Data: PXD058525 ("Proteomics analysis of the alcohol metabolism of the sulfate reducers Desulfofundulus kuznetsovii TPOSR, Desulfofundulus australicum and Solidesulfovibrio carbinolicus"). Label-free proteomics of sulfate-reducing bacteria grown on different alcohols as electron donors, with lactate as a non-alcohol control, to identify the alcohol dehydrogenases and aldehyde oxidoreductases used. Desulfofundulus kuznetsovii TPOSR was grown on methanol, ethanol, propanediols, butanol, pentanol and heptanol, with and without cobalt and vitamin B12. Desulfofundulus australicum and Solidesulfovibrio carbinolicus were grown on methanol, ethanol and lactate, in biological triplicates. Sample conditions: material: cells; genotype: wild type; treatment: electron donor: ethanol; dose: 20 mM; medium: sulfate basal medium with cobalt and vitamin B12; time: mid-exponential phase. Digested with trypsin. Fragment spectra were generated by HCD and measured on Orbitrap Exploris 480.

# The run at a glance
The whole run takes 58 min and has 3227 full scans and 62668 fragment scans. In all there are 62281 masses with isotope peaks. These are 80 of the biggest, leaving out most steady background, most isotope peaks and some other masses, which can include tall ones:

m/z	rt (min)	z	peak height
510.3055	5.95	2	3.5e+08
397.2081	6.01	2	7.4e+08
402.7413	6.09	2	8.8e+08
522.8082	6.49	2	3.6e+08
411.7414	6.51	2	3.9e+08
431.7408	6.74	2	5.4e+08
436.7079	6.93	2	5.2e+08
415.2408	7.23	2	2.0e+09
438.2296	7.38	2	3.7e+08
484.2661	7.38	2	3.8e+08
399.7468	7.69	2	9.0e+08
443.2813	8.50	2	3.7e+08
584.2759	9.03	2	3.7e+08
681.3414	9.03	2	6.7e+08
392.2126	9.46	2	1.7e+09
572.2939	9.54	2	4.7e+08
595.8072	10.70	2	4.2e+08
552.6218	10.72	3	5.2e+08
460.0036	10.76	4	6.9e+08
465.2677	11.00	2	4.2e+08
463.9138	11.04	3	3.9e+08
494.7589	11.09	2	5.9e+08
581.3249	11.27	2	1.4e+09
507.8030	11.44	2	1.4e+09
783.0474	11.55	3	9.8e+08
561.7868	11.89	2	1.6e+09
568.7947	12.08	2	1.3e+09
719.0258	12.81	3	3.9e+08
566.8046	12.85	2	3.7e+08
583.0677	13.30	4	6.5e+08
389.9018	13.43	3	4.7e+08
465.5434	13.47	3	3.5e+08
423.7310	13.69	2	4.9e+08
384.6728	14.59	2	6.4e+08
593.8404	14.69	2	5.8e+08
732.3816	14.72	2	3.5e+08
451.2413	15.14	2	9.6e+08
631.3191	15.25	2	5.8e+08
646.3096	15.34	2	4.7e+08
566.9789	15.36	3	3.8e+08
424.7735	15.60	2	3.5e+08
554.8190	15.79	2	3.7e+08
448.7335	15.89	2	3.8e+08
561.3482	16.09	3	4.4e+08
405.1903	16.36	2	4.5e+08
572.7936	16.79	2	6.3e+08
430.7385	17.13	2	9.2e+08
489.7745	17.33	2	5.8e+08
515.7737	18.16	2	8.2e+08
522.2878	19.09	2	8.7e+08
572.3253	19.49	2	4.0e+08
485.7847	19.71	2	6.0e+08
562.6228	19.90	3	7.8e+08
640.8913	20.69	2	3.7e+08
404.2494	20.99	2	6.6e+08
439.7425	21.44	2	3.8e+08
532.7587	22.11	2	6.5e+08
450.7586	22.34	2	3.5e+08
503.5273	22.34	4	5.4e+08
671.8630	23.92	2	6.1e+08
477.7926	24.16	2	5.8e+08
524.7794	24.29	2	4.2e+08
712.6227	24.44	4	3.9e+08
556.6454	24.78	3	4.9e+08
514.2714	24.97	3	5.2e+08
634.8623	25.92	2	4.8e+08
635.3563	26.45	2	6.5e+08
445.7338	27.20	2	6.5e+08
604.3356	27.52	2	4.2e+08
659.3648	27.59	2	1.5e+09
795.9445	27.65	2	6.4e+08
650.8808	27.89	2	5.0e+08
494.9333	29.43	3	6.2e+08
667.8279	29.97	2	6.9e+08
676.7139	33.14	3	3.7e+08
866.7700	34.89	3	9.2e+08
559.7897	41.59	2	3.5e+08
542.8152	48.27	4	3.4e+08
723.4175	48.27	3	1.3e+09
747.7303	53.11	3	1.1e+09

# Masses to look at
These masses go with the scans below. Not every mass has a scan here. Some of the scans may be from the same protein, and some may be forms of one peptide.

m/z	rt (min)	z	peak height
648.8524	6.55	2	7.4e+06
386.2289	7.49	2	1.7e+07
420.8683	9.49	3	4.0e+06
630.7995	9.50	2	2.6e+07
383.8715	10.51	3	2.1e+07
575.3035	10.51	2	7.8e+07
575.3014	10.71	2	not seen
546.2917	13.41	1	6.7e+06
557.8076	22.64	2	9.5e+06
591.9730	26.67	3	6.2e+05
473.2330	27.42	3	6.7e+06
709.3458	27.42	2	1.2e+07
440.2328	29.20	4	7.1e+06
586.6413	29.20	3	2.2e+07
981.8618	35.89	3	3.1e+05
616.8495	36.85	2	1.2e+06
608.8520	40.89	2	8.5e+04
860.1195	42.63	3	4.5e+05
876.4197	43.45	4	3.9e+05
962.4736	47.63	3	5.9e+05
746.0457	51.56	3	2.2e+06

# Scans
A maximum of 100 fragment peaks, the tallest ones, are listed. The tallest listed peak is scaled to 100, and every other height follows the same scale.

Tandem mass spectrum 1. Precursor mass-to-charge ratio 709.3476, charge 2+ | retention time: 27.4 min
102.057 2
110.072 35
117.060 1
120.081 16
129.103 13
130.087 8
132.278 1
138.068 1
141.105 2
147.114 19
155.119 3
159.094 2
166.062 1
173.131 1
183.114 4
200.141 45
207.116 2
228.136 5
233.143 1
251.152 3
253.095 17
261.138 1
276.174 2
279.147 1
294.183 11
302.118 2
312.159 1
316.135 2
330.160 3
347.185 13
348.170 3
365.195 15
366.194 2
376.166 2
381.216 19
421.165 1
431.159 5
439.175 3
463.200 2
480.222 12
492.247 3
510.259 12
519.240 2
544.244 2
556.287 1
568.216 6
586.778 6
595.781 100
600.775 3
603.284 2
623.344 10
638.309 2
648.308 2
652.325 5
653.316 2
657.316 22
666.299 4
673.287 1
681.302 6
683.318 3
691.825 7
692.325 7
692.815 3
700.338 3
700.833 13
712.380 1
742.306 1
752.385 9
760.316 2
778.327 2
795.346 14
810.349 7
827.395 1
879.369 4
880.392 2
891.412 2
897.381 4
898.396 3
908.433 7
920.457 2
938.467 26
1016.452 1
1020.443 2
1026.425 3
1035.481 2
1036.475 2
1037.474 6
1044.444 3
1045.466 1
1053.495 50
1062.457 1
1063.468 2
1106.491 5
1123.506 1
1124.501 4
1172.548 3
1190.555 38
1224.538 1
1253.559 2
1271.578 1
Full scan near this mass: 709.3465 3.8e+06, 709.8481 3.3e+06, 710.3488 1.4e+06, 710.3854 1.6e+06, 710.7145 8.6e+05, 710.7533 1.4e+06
Hits:
1. NIHDWEIESFK (confidence 0.99)
Matched peaks: 102.057 (immonium E), 110.072 (immonium H), 120.081 (immonium F), 129.103 (y1-H2O), 130.087 (y1-NH3), 147.114 (y1), 159.094 (immonium W), 200.141 (a2), 228.136 (b2), 251.152 (int(IH)), 253.095 (int(HD)), 276.174 (y2-H2O), 294.183 (y2), 302.118 (int(DW)), 347.185 (b3-H2O), 348.170 (b3-NH3), 365.195 (b3), 381.216 (y3), 431.159 (int(DWE)), 439.175 (int(HDW)), 463.200 (b4-NH3), 480.222 (b4), 492.247 (y4-H2O), 510.259 (y4), 519.240 (b8++), 544.244 (int(DWEI)), 568.216 (int(HDWE)), 586.778 (y9-H2O++), 595.781 (y9++), 623.344 (y5), 638.309 (a5), 652.325 (y10++), 666.299 (b5), 700.338 (p-H2O++), 700.833 (p-NH3++), 752.385 (y6), 778.327 (b6-NH3), 795.346 (b6), 891.412 (b7-NH3), 908.433 (b7), 920.457 (y7-H2O), 938.467 (y7), 1020.443 (b8-NH3), 1035.481 (y8-H2O), 1036.475 (y8-NH3), 1037.474 (b8), 1053.495 (y8), 1106.491 (b9-H2O), 1124.501 (b9), 1172.548 (y9-H2O), 1190.555 (y9), 1253.559 (b10-H2O), 1271.578 (b10)

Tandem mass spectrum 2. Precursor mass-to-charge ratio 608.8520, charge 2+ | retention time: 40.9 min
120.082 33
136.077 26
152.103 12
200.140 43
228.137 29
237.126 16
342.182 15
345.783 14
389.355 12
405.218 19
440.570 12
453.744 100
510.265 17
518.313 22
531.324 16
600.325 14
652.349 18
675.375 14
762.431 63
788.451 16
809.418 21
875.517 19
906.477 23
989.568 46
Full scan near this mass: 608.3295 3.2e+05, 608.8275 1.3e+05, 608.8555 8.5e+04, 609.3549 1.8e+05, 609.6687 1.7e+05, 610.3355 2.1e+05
Hits:
1. NLNIMLPFVR (confidence 0.90)
Matched peaks: 120.082 (immonium F), 200.140 (a2), 228.137 (b2), 342.182 (b3), 518.313 (y4), 600.325 (p-NH3++), 762.431 (y6), 875.517 (y7), 989.568 (y8)

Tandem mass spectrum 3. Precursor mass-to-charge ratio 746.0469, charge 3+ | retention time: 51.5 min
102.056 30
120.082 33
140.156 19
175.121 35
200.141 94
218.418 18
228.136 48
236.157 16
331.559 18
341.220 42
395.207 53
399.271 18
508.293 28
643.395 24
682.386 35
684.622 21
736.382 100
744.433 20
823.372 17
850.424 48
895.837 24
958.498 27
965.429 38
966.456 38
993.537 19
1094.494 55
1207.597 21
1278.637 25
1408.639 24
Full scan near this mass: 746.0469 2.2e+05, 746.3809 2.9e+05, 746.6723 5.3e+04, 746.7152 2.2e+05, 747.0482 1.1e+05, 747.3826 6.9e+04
Hits:
1. NLLGGNLFEALEDNPMLGYR (confidence 0.99)
Matched peaks: 102.056 (immonium E), 120.082 (immonium F), 175.121 (y1), 200.141 (a2), 228.136 (b2), 341.220 (b3), 395.207 (y3), 508.293 (y4), 682.386 (b7), 736.382 (y6), 850.424 (y7), 958.498 (b9), 1094.494 (y9), 1207.597 (y10), 1278.637 (y11)

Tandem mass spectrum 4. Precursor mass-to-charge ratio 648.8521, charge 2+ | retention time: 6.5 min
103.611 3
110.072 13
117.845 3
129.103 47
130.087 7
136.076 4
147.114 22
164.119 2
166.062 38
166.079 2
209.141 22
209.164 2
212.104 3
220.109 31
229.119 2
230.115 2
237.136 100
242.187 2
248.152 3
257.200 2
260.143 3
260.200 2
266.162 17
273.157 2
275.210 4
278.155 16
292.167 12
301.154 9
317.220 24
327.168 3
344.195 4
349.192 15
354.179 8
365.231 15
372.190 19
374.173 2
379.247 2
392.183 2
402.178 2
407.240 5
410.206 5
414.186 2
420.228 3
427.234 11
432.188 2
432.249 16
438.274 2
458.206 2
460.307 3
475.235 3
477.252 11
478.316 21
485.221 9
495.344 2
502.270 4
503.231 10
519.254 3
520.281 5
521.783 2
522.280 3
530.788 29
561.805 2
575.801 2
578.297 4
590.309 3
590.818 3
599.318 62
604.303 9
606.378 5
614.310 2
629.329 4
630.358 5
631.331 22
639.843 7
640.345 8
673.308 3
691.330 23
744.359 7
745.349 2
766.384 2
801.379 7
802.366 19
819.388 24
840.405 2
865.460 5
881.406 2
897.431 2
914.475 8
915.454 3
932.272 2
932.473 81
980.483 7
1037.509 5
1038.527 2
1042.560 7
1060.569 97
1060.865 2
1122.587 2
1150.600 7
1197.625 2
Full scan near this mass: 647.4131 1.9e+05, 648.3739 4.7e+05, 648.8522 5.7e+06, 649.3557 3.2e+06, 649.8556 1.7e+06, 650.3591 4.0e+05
Hits:
1. VHKLQSGDDGLK (confidence 0.99)
Matched peaks: 110.072 (immonium H), 129.103 (y1-H2O), 130.087 (y1-NH3), 147.114 (y1), 209.141 (a2), 237.136 (b2), 242.187 (y2-H2O), 260.200 (y2), 266.162 (int(HK)), 317.220 (y3), 365.231 (b3), 379.247 (int(HKL)), 432.249 (y4), 460.307 (b4-H2O), 478.316 (b4), 519.254 (b10++), 521.783 (y10-H2O++), 522.280 (y10-NH3++), 530.788 (y10++), 575.801 (b11++), 590.309 (y11-H2O++), 599.318 (y11++), 604.303 (y6), 606.378 (b5), 639.843 (p-H2O++), 640.345 (p-NH3++), 691.330 (y7), 801.379 (y8-H2O), 802.366 (y8-NH3), 819.388 (y8), 865.460 (b8), 914.475 (y9-H2O), 915.454 (y9-NH3), 932.473 (y9), 980.483 (b9), 1037.509 (b10), 1042.560 (y10-H2O), 1060.569 (y10), 1150.600 (b11), 1197.625 (y11)

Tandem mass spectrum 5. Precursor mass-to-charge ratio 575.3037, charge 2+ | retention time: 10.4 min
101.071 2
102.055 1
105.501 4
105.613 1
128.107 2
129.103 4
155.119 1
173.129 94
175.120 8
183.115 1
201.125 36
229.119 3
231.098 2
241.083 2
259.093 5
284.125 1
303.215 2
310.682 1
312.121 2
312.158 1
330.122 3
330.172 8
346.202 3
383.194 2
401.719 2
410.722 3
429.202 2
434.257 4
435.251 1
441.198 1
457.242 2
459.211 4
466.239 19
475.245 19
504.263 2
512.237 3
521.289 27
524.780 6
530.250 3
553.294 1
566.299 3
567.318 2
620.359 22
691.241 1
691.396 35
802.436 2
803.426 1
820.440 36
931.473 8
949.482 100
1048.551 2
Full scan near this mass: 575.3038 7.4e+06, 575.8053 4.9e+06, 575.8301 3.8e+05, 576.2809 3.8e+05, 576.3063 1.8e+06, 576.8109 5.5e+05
Hits:
1. TVEEAVSMKR (confidence 0.99)
Matched peaks: 102.055 (immonium E), 173.129 (a2), 175.120 (y1), 183.115 (b2-H2O), 201.125 (b2), 229.119 (int(VE)), 231.098 (int(EE-CO)), 241.083 (int(EE-H2O)), 259.093 (int(EE)), 303.215 (y2), 310.682 (y5++), 312.158 (b3-H2O), 346.202 (y6++), 401.719 (y7-H2O++), 410.722 (y7++), 429.202 (int(VEEA)), 434.257 (y3), 441.198 (b4-H2O), 459.211 (b4), 466.239 (y8-H2O++), 475.245 (y8++), 504.263 (y4-NH3), 512.237 (b5-H2O), 521.289 (y4), 524.780 (y9++), 530.250 (b5), 566.299 (p-H2O++), 620.359 (y5), 691.396 (y6), 802.436 (y7-H2O), 820.440 (y7), 931.473 (y8-H2O), 949.482 (y8), 1048.551 (y9)

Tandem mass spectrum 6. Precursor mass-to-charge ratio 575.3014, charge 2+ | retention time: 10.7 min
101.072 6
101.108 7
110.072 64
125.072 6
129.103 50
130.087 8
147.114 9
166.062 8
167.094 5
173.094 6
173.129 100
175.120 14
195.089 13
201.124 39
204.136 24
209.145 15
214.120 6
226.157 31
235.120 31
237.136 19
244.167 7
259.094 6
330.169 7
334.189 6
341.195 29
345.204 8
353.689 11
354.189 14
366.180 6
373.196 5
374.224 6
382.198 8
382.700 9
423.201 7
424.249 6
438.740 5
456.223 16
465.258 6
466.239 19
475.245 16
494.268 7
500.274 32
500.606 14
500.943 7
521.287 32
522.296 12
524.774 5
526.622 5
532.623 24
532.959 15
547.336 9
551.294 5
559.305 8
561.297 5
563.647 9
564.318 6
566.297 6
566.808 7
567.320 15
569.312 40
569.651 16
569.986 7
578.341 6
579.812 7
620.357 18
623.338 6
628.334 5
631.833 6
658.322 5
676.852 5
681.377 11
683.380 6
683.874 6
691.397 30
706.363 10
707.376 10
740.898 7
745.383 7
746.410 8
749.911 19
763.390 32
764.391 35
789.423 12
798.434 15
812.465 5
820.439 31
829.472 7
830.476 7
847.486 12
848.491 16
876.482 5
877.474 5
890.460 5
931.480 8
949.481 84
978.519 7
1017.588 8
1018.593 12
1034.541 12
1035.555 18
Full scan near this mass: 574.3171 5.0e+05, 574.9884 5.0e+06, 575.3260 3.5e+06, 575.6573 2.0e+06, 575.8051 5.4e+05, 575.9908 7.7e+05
The same precursor as scan 5 and at about the same time. Recurring here: that scan's y1, y4, y5, y6, y7, y8, y8++ and y9++.
Hits:
1. TVEEAVSMKR (confidence 0.99)
Matched peaks: 101.108 (immonium K), 173.129 (a2), 175.120 (y1), 201.124 (b2), 330.169 (b3), 466.239 (y8-H2O++), 475.245 (y8++), 521.287 (y4), 524.774 (y9++), 566.297 (p-H2O++), 620.357 (y5), 691.397 (y6), 820.439 (y7), 931.480 (y8-H2O), 949.481 (y8)

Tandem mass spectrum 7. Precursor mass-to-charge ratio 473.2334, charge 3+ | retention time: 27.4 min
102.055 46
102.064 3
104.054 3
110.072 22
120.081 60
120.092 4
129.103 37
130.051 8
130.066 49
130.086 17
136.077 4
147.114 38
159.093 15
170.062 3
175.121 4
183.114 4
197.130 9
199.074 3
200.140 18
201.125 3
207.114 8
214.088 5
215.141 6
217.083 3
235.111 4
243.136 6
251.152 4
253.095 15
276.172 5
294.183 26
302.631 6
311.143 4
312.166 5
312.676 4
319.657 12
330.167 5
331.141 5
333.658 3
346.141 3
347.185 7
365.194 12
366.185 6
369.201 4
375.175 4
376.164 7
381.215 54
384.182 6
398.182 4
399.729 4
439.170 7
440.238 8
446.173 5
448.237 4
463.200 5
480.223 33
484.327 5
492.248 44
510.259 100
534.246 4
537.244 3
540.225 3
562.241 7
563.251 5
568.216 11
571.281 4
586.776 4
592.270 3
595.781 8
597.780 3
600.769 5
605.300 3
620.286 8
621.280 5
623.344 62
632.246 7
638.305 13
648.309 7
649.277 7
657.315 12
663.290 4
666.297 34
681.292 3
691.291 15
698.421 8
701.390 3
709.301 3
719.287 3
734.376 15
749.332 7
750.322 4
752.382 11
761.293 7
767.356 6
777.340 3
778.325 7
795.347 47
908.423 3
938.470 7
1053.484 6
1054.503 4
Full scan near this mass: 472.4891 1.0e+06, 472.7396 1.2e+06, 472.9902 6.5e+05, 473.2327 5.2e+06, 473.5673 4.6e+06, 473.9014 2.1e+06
The same neutral mass as scan 1, at another charge and at about the same time. The peaks in common include scan 1's y2, y3, y4, y5, y6, y7, y8 and y9++.
Hits:
1. NIHDWEIESFK (confidence 0.99)
Matched peaks: 102.055 (immonium E), 110.072 (immonium H), 120.081 (immonium F), 129.103 (y1-H2O), 130.086 (y1-NH3), 147.114 (y1), 159.093 (immonium W), 199.074 (int(ES-H2O)), 200.140 (a2), 207.114 (int(SF-CO)), 215.141 (int(EI-CO)), 217.083 (int(ES)), 235.111 (int(SF)), 243.136 (int(EI)), 251.152 (int(IH)), 253.095 (int(HD)), 276.172 (y2-H2O), 294.183 (y2), 330.167 (int(IES)), 333.658 (b5++), 347.185 (b3-H2O), 365.194 (b3), 381.215 (y3), 398.182 (b6++), 463.200 (b4-NH3), 480.223 (b4), 492.248 (y4-H2O), 510.259 (y4), 568.216 (int(HDWE)), 586.776 (y9-H2O++), 595.781 (y9++), 623.344 (y5), 638.305 (a5), 649.277 (b5-NH3), 666.297 (b5), 734.376 (y6-H2O), 752.382 (y6), 767.356 (a6), 777.340 (b6-H2O), 778.325 (b6-NH3), 795.347 (b6), 908.423 (b7), 938.470 (y7), 1053.484 (y8)

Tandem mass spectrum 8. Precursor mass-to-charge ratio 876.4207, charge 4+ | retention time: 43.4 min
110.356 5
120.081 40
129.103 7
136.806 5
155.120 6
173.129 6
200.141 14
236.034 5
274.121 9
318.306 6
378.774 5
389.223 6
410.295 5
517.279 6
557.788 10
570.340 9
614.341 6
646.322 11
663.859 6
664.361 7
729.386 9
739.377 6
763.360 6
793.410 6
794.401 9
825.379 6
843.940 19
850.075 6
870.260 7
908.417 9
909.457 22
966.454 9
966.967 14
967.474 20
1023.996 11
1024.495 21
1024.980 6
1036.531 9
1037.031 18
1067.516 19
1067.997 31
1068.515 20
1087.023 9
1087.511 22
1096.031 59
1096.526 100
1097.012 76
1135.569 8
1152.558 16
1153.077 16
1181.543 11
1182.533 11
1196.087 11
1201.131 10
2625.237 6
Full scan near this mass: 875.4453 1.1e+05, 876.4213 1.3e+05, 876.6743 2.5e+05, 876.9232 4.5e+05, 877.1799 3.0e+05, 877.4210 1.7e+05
Hits:
1. QFIQEFDGFSIGSNDMTQMVLGTDRDNPALR (confidence 0.99)
Matched peaks: 120.081 (immonium F), 389.223 (b3), 517.279 (b4), 557.788 (y10++), 570.340 (y5), 614.341 (y11++), 646.322 (b5), 663.859 (y12++), 664.361 (y12++ isotope), 729.386 (y13++), 793.410 (y14++), 843.940 (y15++), 908.417 (b7), 909.457 (y16++), 966.967 (y17++), 967.474 (y17++ isotope), 1023.996 (y18++), 1024.495 (y18++ isotope), 1067.516 (y19++), 1087.023 (y20-H2O++), 1087.511 (y20-NH3++), 1096.031 (y20++), 1096.526 (y20++ isotope), 1152.558 (y21++), 1181.543 (b10-H2O), 1182.533 (b10-NH3), 1196.087 (y22++)

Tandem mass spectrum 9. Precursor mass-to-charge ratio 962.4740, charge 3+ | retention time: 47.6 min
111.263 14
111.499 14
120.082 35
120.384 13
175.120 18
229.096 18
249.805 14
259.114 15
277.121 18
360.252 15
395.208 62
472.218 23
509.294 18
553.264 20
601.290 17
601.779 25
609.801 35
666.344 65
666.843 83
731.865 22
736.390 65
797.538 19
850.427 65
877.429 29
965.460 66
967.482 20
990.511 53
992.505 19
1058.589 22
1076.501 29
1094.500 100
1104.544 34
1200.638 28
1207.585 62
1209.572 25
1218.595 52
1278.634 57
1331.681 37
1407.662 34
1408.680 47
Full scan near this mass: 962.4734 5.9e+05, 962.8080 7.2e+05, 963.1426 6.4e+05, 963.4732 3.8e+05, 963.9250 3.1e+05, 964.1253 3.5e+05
Compared with scan 3, this peptide measures about 649.28 Da heavier. Recurring here: that scan's y1, y3, y6, y7, y9, y10 and y11. Moved by the same mass: scan 3's b2 to 877.429 (b7 here), b3 to 990.511 (b8 here), b7 to 1331.681 (b12 here).
Hits:
1. SNEYRNLLGGNLFEALEDNPMLGYR (confidence 0.99)
Matched peaks: 120.082 (immonium F), 175.120 (y1), 229.096 (int(GGN)), 277.121 (int(FE)), 395.208 (y3), 601.290 (b11-NH3++), 609.801 (b11++), 666.344 (b12++), 666.843 (b12++ isotope), 736.390 (y6), 850.427 (y7), 877.429 (b7), 965.460 (y8), 990.511 (b8), 1076.501 (y9-H2O), 1094.500 (y9), 1104.544 (b10), 1207.585 (y10), 1218.595 (b11), 1278.634 (y11), 1331.681 (b12), 1407.662 (y12)

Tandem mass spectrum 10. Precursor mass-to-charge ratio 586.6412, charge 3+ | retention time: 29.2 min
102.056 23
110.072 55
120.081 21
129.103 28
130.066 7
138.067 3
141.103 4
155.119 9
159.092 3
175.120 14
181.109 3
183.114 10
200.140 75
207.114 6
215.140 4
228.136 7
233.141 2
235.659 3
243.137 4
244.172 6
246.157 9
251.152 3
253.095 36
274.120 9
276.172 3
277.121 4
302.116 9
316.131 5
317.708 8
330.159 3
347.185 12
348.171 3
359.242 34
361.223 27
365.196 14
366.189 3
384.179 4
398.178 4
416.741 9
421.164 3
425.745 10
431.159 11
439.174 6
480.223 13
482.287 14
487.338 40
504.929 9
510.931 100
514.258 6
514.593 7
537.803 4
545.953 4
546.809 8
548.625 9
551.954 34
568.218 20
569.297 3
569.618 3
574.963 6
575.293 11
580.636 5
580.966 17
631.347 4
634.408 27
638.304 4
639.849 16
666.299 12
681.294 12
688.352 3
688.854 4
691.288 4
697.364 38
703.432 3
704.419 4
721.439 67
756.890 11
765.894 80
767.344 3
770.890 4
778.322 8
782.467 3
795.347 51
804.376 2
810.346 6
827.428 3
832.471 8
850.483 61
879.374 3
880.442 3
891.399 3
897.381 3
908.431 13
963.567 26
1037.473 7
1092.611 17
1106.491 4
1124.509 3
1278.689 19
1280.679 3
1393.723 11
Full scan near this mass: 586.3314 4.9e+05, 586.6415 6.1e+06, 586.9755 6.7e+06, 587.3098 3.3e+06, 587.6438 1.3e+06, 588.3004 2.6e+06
Relative to scan 1, the neutral mass is about 340.22 Da heavier. Shared peaks include that scan's b2, b3, b4, b5, b6, b7, b8 and b9. Moved by the same mass: scan 1's y1 to 487.338 (y4 here), y2 to 634.408 (y5 here), y3 to 721.439 (y6 here), y4 to 850.483 (y7 here), y5 to 963.567 (y8 here).
Hits:
1. NIHDWEIESFKLAR (confidence 0.99)
Matched peaks: 102.056 (immonium E), 110.072 (immonium H), 120.081 (immonium F), 159.092 (immonium W), 175.120 (y1), 200.140 (a2), 215.140 (int(EI-CO)), 228.136 (b2), 235.659 (y4-NH3++), 243.137 (int(EI)), 244.172 (y4++), 246.157 (y2), 251.152 (int(IH)), 253.095 (int(HD)), 274.120 (int(DW-CO)), 276.172 (int(FK)), 302.116 (int(DW)), 316.131 (int(WE)), 317.708 (y5++), 347.185 (b3-H2O), 348.171 (b3-NH3), 359.242 (y3), 361.223 (y6++), 365.196 (b3), 398.178 (b6++), 416.741 (y7-H2O++), 425.745 (y7++), 431.159 (int(DWE)), 439.174 (int(HDW)), 480.223 (b4), 482.287 (y8++), 487.338 (y4), 510.931 (y12+++), 537.803 (y9-H2O++), 546.809 (y9++), 548.625 (y13+++), 568.218 (int(HDWE)), 580.636 (p-H2O+++), 580.966 (p-NH3+++), 634.408 (y5), 638.304 (a5), 639.849 (y10++), 666.299 (b5), 688.352 (y11-H2O++), 688.854 (y11-NH3++), 697.364 (y11++), 703.432 (y6-H2O), 704.419 (y6-NH3), 721.439 (y6), 765.894 (y12++), 778.322 (b6-NH3), 795.347 (b6), 832.471 (y7-H2O), 850.483 (y7), 880.442 (a7), 891.399 (b7-NH3), 908.431 (b7), 963.567 (y8), 1037.473 (b8), 1092.611 (y9), 1106.491 (b9-H2O), 1124.509 (b9), 1278.689 (y10), 1393.723 (y11)

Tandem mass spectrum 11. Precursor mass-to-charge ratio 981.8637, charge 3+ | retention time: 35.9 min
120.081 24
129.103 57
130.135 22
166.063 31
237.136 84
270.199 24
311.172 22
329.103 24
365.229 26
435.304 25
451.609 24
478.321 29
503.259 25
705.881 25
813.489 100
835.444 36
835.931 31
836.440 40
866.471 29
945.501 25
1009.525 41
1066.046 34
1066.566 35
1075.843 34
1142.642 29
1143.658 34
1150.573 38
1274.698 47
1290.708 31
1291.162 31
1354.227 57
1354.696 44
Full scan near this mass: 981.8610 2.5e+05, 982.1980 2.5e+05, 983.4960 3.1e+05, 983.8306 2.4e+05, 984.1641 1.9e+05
Hits:
1. VHKLQSGDDGLKMFIMSEIPSNAILAK picked at isotope +1 (confidence 0.90)
Matched peaks: 120.081 (immonium F), 129.103 (y1-H2O), 237.136 (b2), 365.229 (b3), 478.321 (b4), 813.489 (y8), 835.444 (b15++), 1142.642 (y11), 1150.573 (b11), 1354.227 (b25-H2O++), 1354.696 (b25-NH3++)

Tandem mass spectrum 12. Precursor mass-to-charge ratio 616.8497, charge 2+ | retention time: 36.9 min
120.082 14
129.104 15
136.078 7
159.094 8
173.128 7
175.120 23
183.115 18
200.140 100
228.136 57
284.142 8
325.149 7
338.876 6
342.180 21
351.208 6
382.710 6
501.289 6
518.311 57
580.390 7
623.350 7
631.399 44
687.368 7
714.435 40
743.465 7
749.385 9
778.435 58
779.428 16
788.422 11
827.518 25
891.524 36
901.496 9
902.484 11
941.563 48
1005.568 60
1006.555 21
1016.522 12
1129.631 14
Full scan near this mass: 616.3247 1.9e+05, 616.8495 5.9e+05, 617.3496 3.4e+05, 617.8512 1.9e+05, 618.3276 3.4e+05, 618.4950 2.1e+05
Relative to scan 2, the neutral mass is about 16.00 Da heavier. Recurring here: scan 2's b2, b3 and y4. Moved by the same mass: scan 2's y6 to 778.435, y7 to 891.524, y8 to 1005.568.
Hits:
1. NLNIM[Oxidation]LPFVR (confidence 0.99)
Matched peaks: 120.082 (immonium F), 175.120 (y1), 200.140 (a2), 228.136 (b2), 325.149 (b3-NH3), 342.180 (b3), 501.289 (y4-NH3), 518.311 (y4), 631.399 (y5), 714.435 (y6-CH4SO), 778.435 (y6), 827.518 (y7-CH4SO), 891.524 (y7), 941.563 (y8-CH4SO), 1005.568 (y8)

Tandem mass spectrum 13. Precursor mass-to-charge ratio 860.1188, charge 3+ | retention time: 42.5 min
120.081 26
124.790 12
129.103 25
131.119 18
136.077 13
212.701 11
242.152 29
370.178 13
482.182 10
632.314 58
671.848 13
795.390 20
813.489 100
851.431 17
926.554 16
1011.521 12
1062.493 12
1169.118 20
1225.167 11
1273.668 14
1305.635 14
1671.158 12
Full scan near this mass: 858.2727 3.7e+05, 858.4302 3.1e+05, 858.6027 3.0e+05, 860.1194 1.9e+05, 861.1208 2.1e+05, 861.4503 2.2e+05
Hits:
1. LQSGDDGLKMFIMSEIPSNAILAK (confidence 0.60)
Matched peaks: 120.081 (immonium F), 129.103 (y1-H2O), 242.152 (b2), 813.489 (y8), 926.554 (y9), 1169.118 (y22++), 1273.668 (y12), 1305.635 (b12)

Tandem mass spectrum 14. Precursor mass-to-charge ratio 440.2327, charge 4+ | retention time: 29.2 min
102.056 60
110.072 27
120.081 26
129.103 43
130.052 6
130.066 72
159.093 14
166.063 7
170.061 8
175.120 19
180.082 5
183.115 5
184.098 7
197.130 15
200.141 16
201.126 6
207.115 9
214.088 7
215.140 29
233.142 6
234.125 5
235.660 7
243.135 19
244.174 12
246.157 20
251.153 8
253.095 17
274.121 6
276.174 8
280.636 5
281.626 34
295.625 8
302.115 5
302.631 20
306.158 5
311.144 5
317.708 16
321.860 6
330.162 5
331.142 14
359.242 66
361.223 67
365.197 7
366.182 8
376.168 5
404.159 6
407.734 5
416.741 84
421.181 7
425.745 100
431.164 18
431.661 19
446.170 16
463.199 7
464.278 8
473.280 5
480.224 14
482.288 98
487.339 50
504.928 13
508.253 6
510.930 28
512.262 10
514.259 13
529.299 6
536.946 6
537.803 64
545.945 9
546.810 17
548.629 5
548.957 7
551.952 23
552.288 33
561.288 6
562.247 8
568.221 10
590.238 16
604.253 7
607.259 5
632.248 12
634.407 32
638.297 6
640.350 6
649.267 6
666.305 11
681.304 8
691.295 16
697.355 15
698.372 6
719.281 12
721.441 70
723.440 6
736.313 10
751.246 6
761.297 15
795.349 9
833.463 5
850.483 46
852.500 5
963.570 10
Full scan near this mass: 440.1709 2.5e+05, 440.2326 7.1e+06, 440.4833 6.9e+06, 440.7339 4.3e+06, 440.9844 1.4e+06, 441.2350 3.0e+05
The same neutral mass as scan 10, in a different charge state and at about the same time. The peaks in common include scan 10's y7, y7++, y8, y8++, y9++, y11++, y12+++ and y13+++.
Hits:
1. NIHDWEIESFKLAR (confidence 0.99)
Matched peaks: 102.056 (immonium E), 110.072 (immonium H), 120.081 (immonium F), 159.093 (immonium W), 175.120 (y1), 200.141 (a2), 215.140 (int(EI-CO)), 235.660 (y4-NH3++), 243.135 (int(EI)), 244.174 (y4++), 246.157 (y2), 251.153 (int(IH)), 253.095 (int(HD)), 274.121 (int(DW-CO)), 276.174 (int(FK)), 302.115 (int(DW)), 317.708 (y5++), 321.860 (y8+++), 359.242 (y3), 361.223 (y6++), 365.197 (b3), 366.182 (int(IHD)), 416.741 (y7-H2O++), 425.745 (y7++), 463.199 (b4-NH3), 473.280 (y8-H2O++), 480.224 (b4), 482.288 (y8++), 487.339 (y4), 504.928 (b12+++), 510.930 (y12+++), 537.803 (y9-H2O++), 546.810 (y9++), 548.629 (y13+++), 568.221 (int(HDWE)), 634.407 (y5), 666.305 (b5), 697.355 (y11++), 721.441 (y6), 795.349 (b6), 833.463 (y7-NH3), 850.483 (y7), 963.570 (y8)

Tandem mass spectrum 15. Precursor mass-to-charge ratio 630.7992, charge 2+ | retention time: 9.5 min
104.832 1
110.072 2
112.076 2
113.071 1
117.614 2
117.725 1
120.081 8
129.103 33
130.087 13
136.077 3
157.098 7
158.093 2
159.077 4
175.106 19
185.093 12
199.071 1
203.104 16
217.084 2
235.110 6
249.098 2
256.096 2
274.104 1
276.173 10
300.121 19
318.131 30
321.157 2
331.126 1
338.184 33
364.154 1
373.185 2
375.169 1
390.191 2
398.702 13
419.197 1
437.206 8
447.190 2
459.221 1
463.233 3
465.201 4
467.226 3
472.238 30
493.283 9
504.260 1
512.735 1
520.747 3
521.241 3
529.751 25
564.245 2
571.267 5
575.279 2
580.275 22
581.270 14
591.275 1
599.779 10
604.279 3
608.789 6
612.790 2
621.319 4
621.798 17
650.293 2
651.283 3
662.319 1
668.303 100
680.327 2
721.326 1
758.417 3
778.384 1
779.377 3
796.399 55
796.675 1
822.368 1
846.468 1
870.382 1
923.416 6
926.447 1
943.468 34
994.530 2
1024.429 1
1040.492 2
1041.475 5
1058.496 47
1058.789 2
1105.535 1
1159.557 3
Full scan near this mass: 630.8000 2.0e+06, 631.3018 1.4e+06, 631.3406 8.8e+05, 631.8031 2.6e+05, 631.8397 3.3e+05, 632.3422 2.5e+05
Hits:
1. TTDFKSNEYR (confidence 0.99)
Matched peaks: 120.081 (immonium F), 136.077 (immonium Y), 158.093 (y1-NH3), 175.106 (a2), 185.093 (b2-H2O), 199.071 (int(TD-H2O)), 203.104 (b2), 217.084 (int(TD)), 276.173 (int(FK)), 300.121 (b3-H2O), 318.131 (b3), 321.157 (y2-NH3), 331.126 (int(SNE)), 338.184 (y2), 364.154 (int(TDF)), 390.191 (y6-NH3++), 398.702 (y6++), 437.206 (a4), 447.190 (b4-H2O), 459.221 (int(KSNE)), 463.233 (y7-H2O++), 465.201 (b4), 467.226 (y3), 472.238 (y7++), 520.747 (y8-H2O++), 521.241 (y8-NH3++), 529.751 (y8++), 564.245 (y4-NH3), 571.267 (y9-H2O++), 580.275 (y9++), 581.270 (y4), 621.798 (p-H2O++), 650.293 (y5-H2O), 651.283 (y5-NH3), 662.319 (b6-H2O), 668.303 (y5), 680.327 (b6), 778.384 (y6-H2O), 779.377 (y6-NH3), 796.399 (y6), 923.416 (b8), 926.447 (y7-NH3), 943.468 (y7), 1040.492 (y8-H2O), 1041.475 (y8-NH3), 1058.496 (y8)

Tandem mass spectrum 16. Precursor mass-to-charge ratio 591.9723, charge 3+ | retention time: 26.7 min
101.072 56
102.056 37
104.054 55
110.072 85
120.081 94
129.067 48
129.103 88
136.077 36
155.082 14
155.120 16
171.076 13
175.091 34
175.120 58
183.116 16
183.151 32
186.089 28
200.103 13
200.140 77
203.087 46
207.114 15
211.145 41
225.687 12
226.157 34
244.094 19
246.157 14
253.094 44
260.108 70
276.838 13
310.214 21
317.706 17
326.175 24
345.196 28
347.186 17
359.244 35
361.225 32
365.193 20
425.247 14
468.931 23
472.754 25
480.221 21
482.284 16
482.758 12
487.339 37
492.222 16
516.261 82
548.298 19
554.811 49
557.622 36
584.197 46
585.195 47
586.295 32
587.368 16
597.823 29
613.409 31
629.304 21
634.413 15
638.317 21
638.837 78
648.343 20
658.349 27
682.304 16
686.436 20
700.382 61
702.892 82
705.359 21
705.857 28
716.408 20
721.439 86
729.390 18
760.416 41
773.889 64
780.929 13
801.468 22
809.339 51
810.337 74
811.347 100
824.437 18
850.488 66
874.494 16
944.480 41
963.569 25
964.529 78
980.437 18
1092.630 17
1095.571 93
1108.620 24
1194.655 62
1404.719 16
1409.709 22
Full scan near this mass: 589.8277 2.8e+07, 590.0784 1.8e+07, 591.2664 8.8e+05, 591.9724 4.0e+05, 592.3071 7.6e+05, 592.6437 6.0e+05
Against scan 10, the neutral mass is about 15.99 Da heavier. Shared peaks include scan 10's y5, y5++, y6, y6++, y7, y8, y8++ and y9. Shifted by that mass, divided by the ion's charge: that scan's b5 to 682.304, b6 to 811.347, y11 to 1409.709, y11++ to 705.359, y12++ to 773.889.
Hits:
1. NIHDW[Oxidation]EIESFKLAR (confidence 0.75)
Matched peaks: 102.056 (immonium E), 110.072 (immonium H), 120.081 (immonium F), 175.120 (y1), 200.140 (a2), 246.157 (y2), 317.706 (y5++), 347.186 (b3-H2O), 359.244 (y3), 361.225 (y6++), 365.193 (b3), 480.221 (b4), 482.284 (y8++), 487.339 (y4), 516.261 (y12+++), 586.295 (p-NH3+++), 634.413 (y5), 638.837 (y10-H2O++), 682.304 (b5), 705.359 (y11++), 705.857 (y11++ isotope), 721.439 (y6), 773.889 (y12++), 811.347 (b6), 850.488 (y7), 963.569 (y8), 1092.630 (y9), 1409.709 (y11)

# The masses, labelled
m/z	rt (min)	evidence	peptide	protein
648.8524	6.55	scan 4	VHKLQSGDDGLK	Phosphoenolpyruvate synthase (A0A4P6HLI7)
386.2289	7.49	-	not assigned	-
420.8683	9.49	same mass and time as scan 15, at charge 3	TTDFKSNEYR	Phosphoenolpyruvate synthase (A0A4P6HLI7)
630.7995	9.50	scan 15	TTDFKSNEYR	Phosphoenolpyruvate synthase (A0A4P6HLI7)
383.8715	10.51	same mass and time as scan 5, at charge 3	TVEEAVSMKR	Phosphoenolpyruvate synthase (A0A4P6HLI7)
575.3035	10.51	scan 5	TVEEAVSMKR	Phosphoenolpyruvate synthase (A0A4P6HLI7)
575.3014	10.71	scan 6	TVEEAVSMKR	Phosphoenolpyruvate synthase (A0A4P6HLI7)
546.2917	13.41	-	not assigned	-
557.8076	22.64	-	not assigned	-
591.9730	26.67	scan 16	NIHDW[Oxidation]EIESFKLAR (uncertain)	Phosphoenolpyruvate synthase (A0A4P6HLI7), if the peptide is right
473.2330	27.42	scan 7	NIHDWEIESFK	Phosphoenolpyruvate synthase (A0A4P6HLI7)
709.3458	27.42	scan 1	NIHDWEIESFK	Phosphoenolpyruvate synthase (A0A4P6HLI7)
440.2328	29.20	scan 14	NIHDWEIESFKLAR	Phosphoenolpyruvate synthase (A0A4P6HLI7)
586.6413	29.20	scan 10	NIHDWEIESFKLAR	Phosphoenolpyruvate synthase (A0A4P6HLI7)
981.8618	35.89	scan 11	VHKLQSGDDGLKMFIMSEIPSNAILAK picked at isotope +1	Phosphoenolpyruvate synthase (A0A4P6HLI7)
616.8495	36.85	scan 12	NLNIM[Oxidation]LPFVR	Phosphoenolpyruvate synthase (A0A4P6HLI7)
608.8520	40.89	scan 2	NLNIMLPFVR	Phosphoenolpyruvate synthase (A0A4P6HLI7)
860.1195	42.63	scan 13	LQSGDDGLKMFIMSEIPSNAILAK (uncertain)	Phosphoenolpyruvate synthase (A0A4P6HLI7), if the peptide is right
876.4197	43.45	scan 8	QFIQEFDGFSIGSNDMTQMVLGTDRDNPALR	Phosphoenolpyruvate synthase (A0A4P6HLI7)
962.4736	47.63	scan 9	SNEYRNLLGGNLFEALEDNPMLGYR	Phosphoenolpyruvate synthase (A0A4P6HLI7)
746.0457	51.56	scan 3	NLLGGNLFEALEDNPMLGYR	Phosphoenolpyruvate synthase (A0A4P6HLI7)

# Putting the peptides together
- Scans 1, 2, 3, 4, 5, 6, 7, 8, 9, 10, 11, 12, 14 and 15: 10 peptides of Phosphoenolpyruvate synthase (C3Y92_12885, A0A4P6HLI7, Solidesulfovibrio carbinolicus). These scans cover residues 866-895, 900-913, 920-939 and 944-1001 of its 1195 residues. Scans 13 and 16 may belong here too.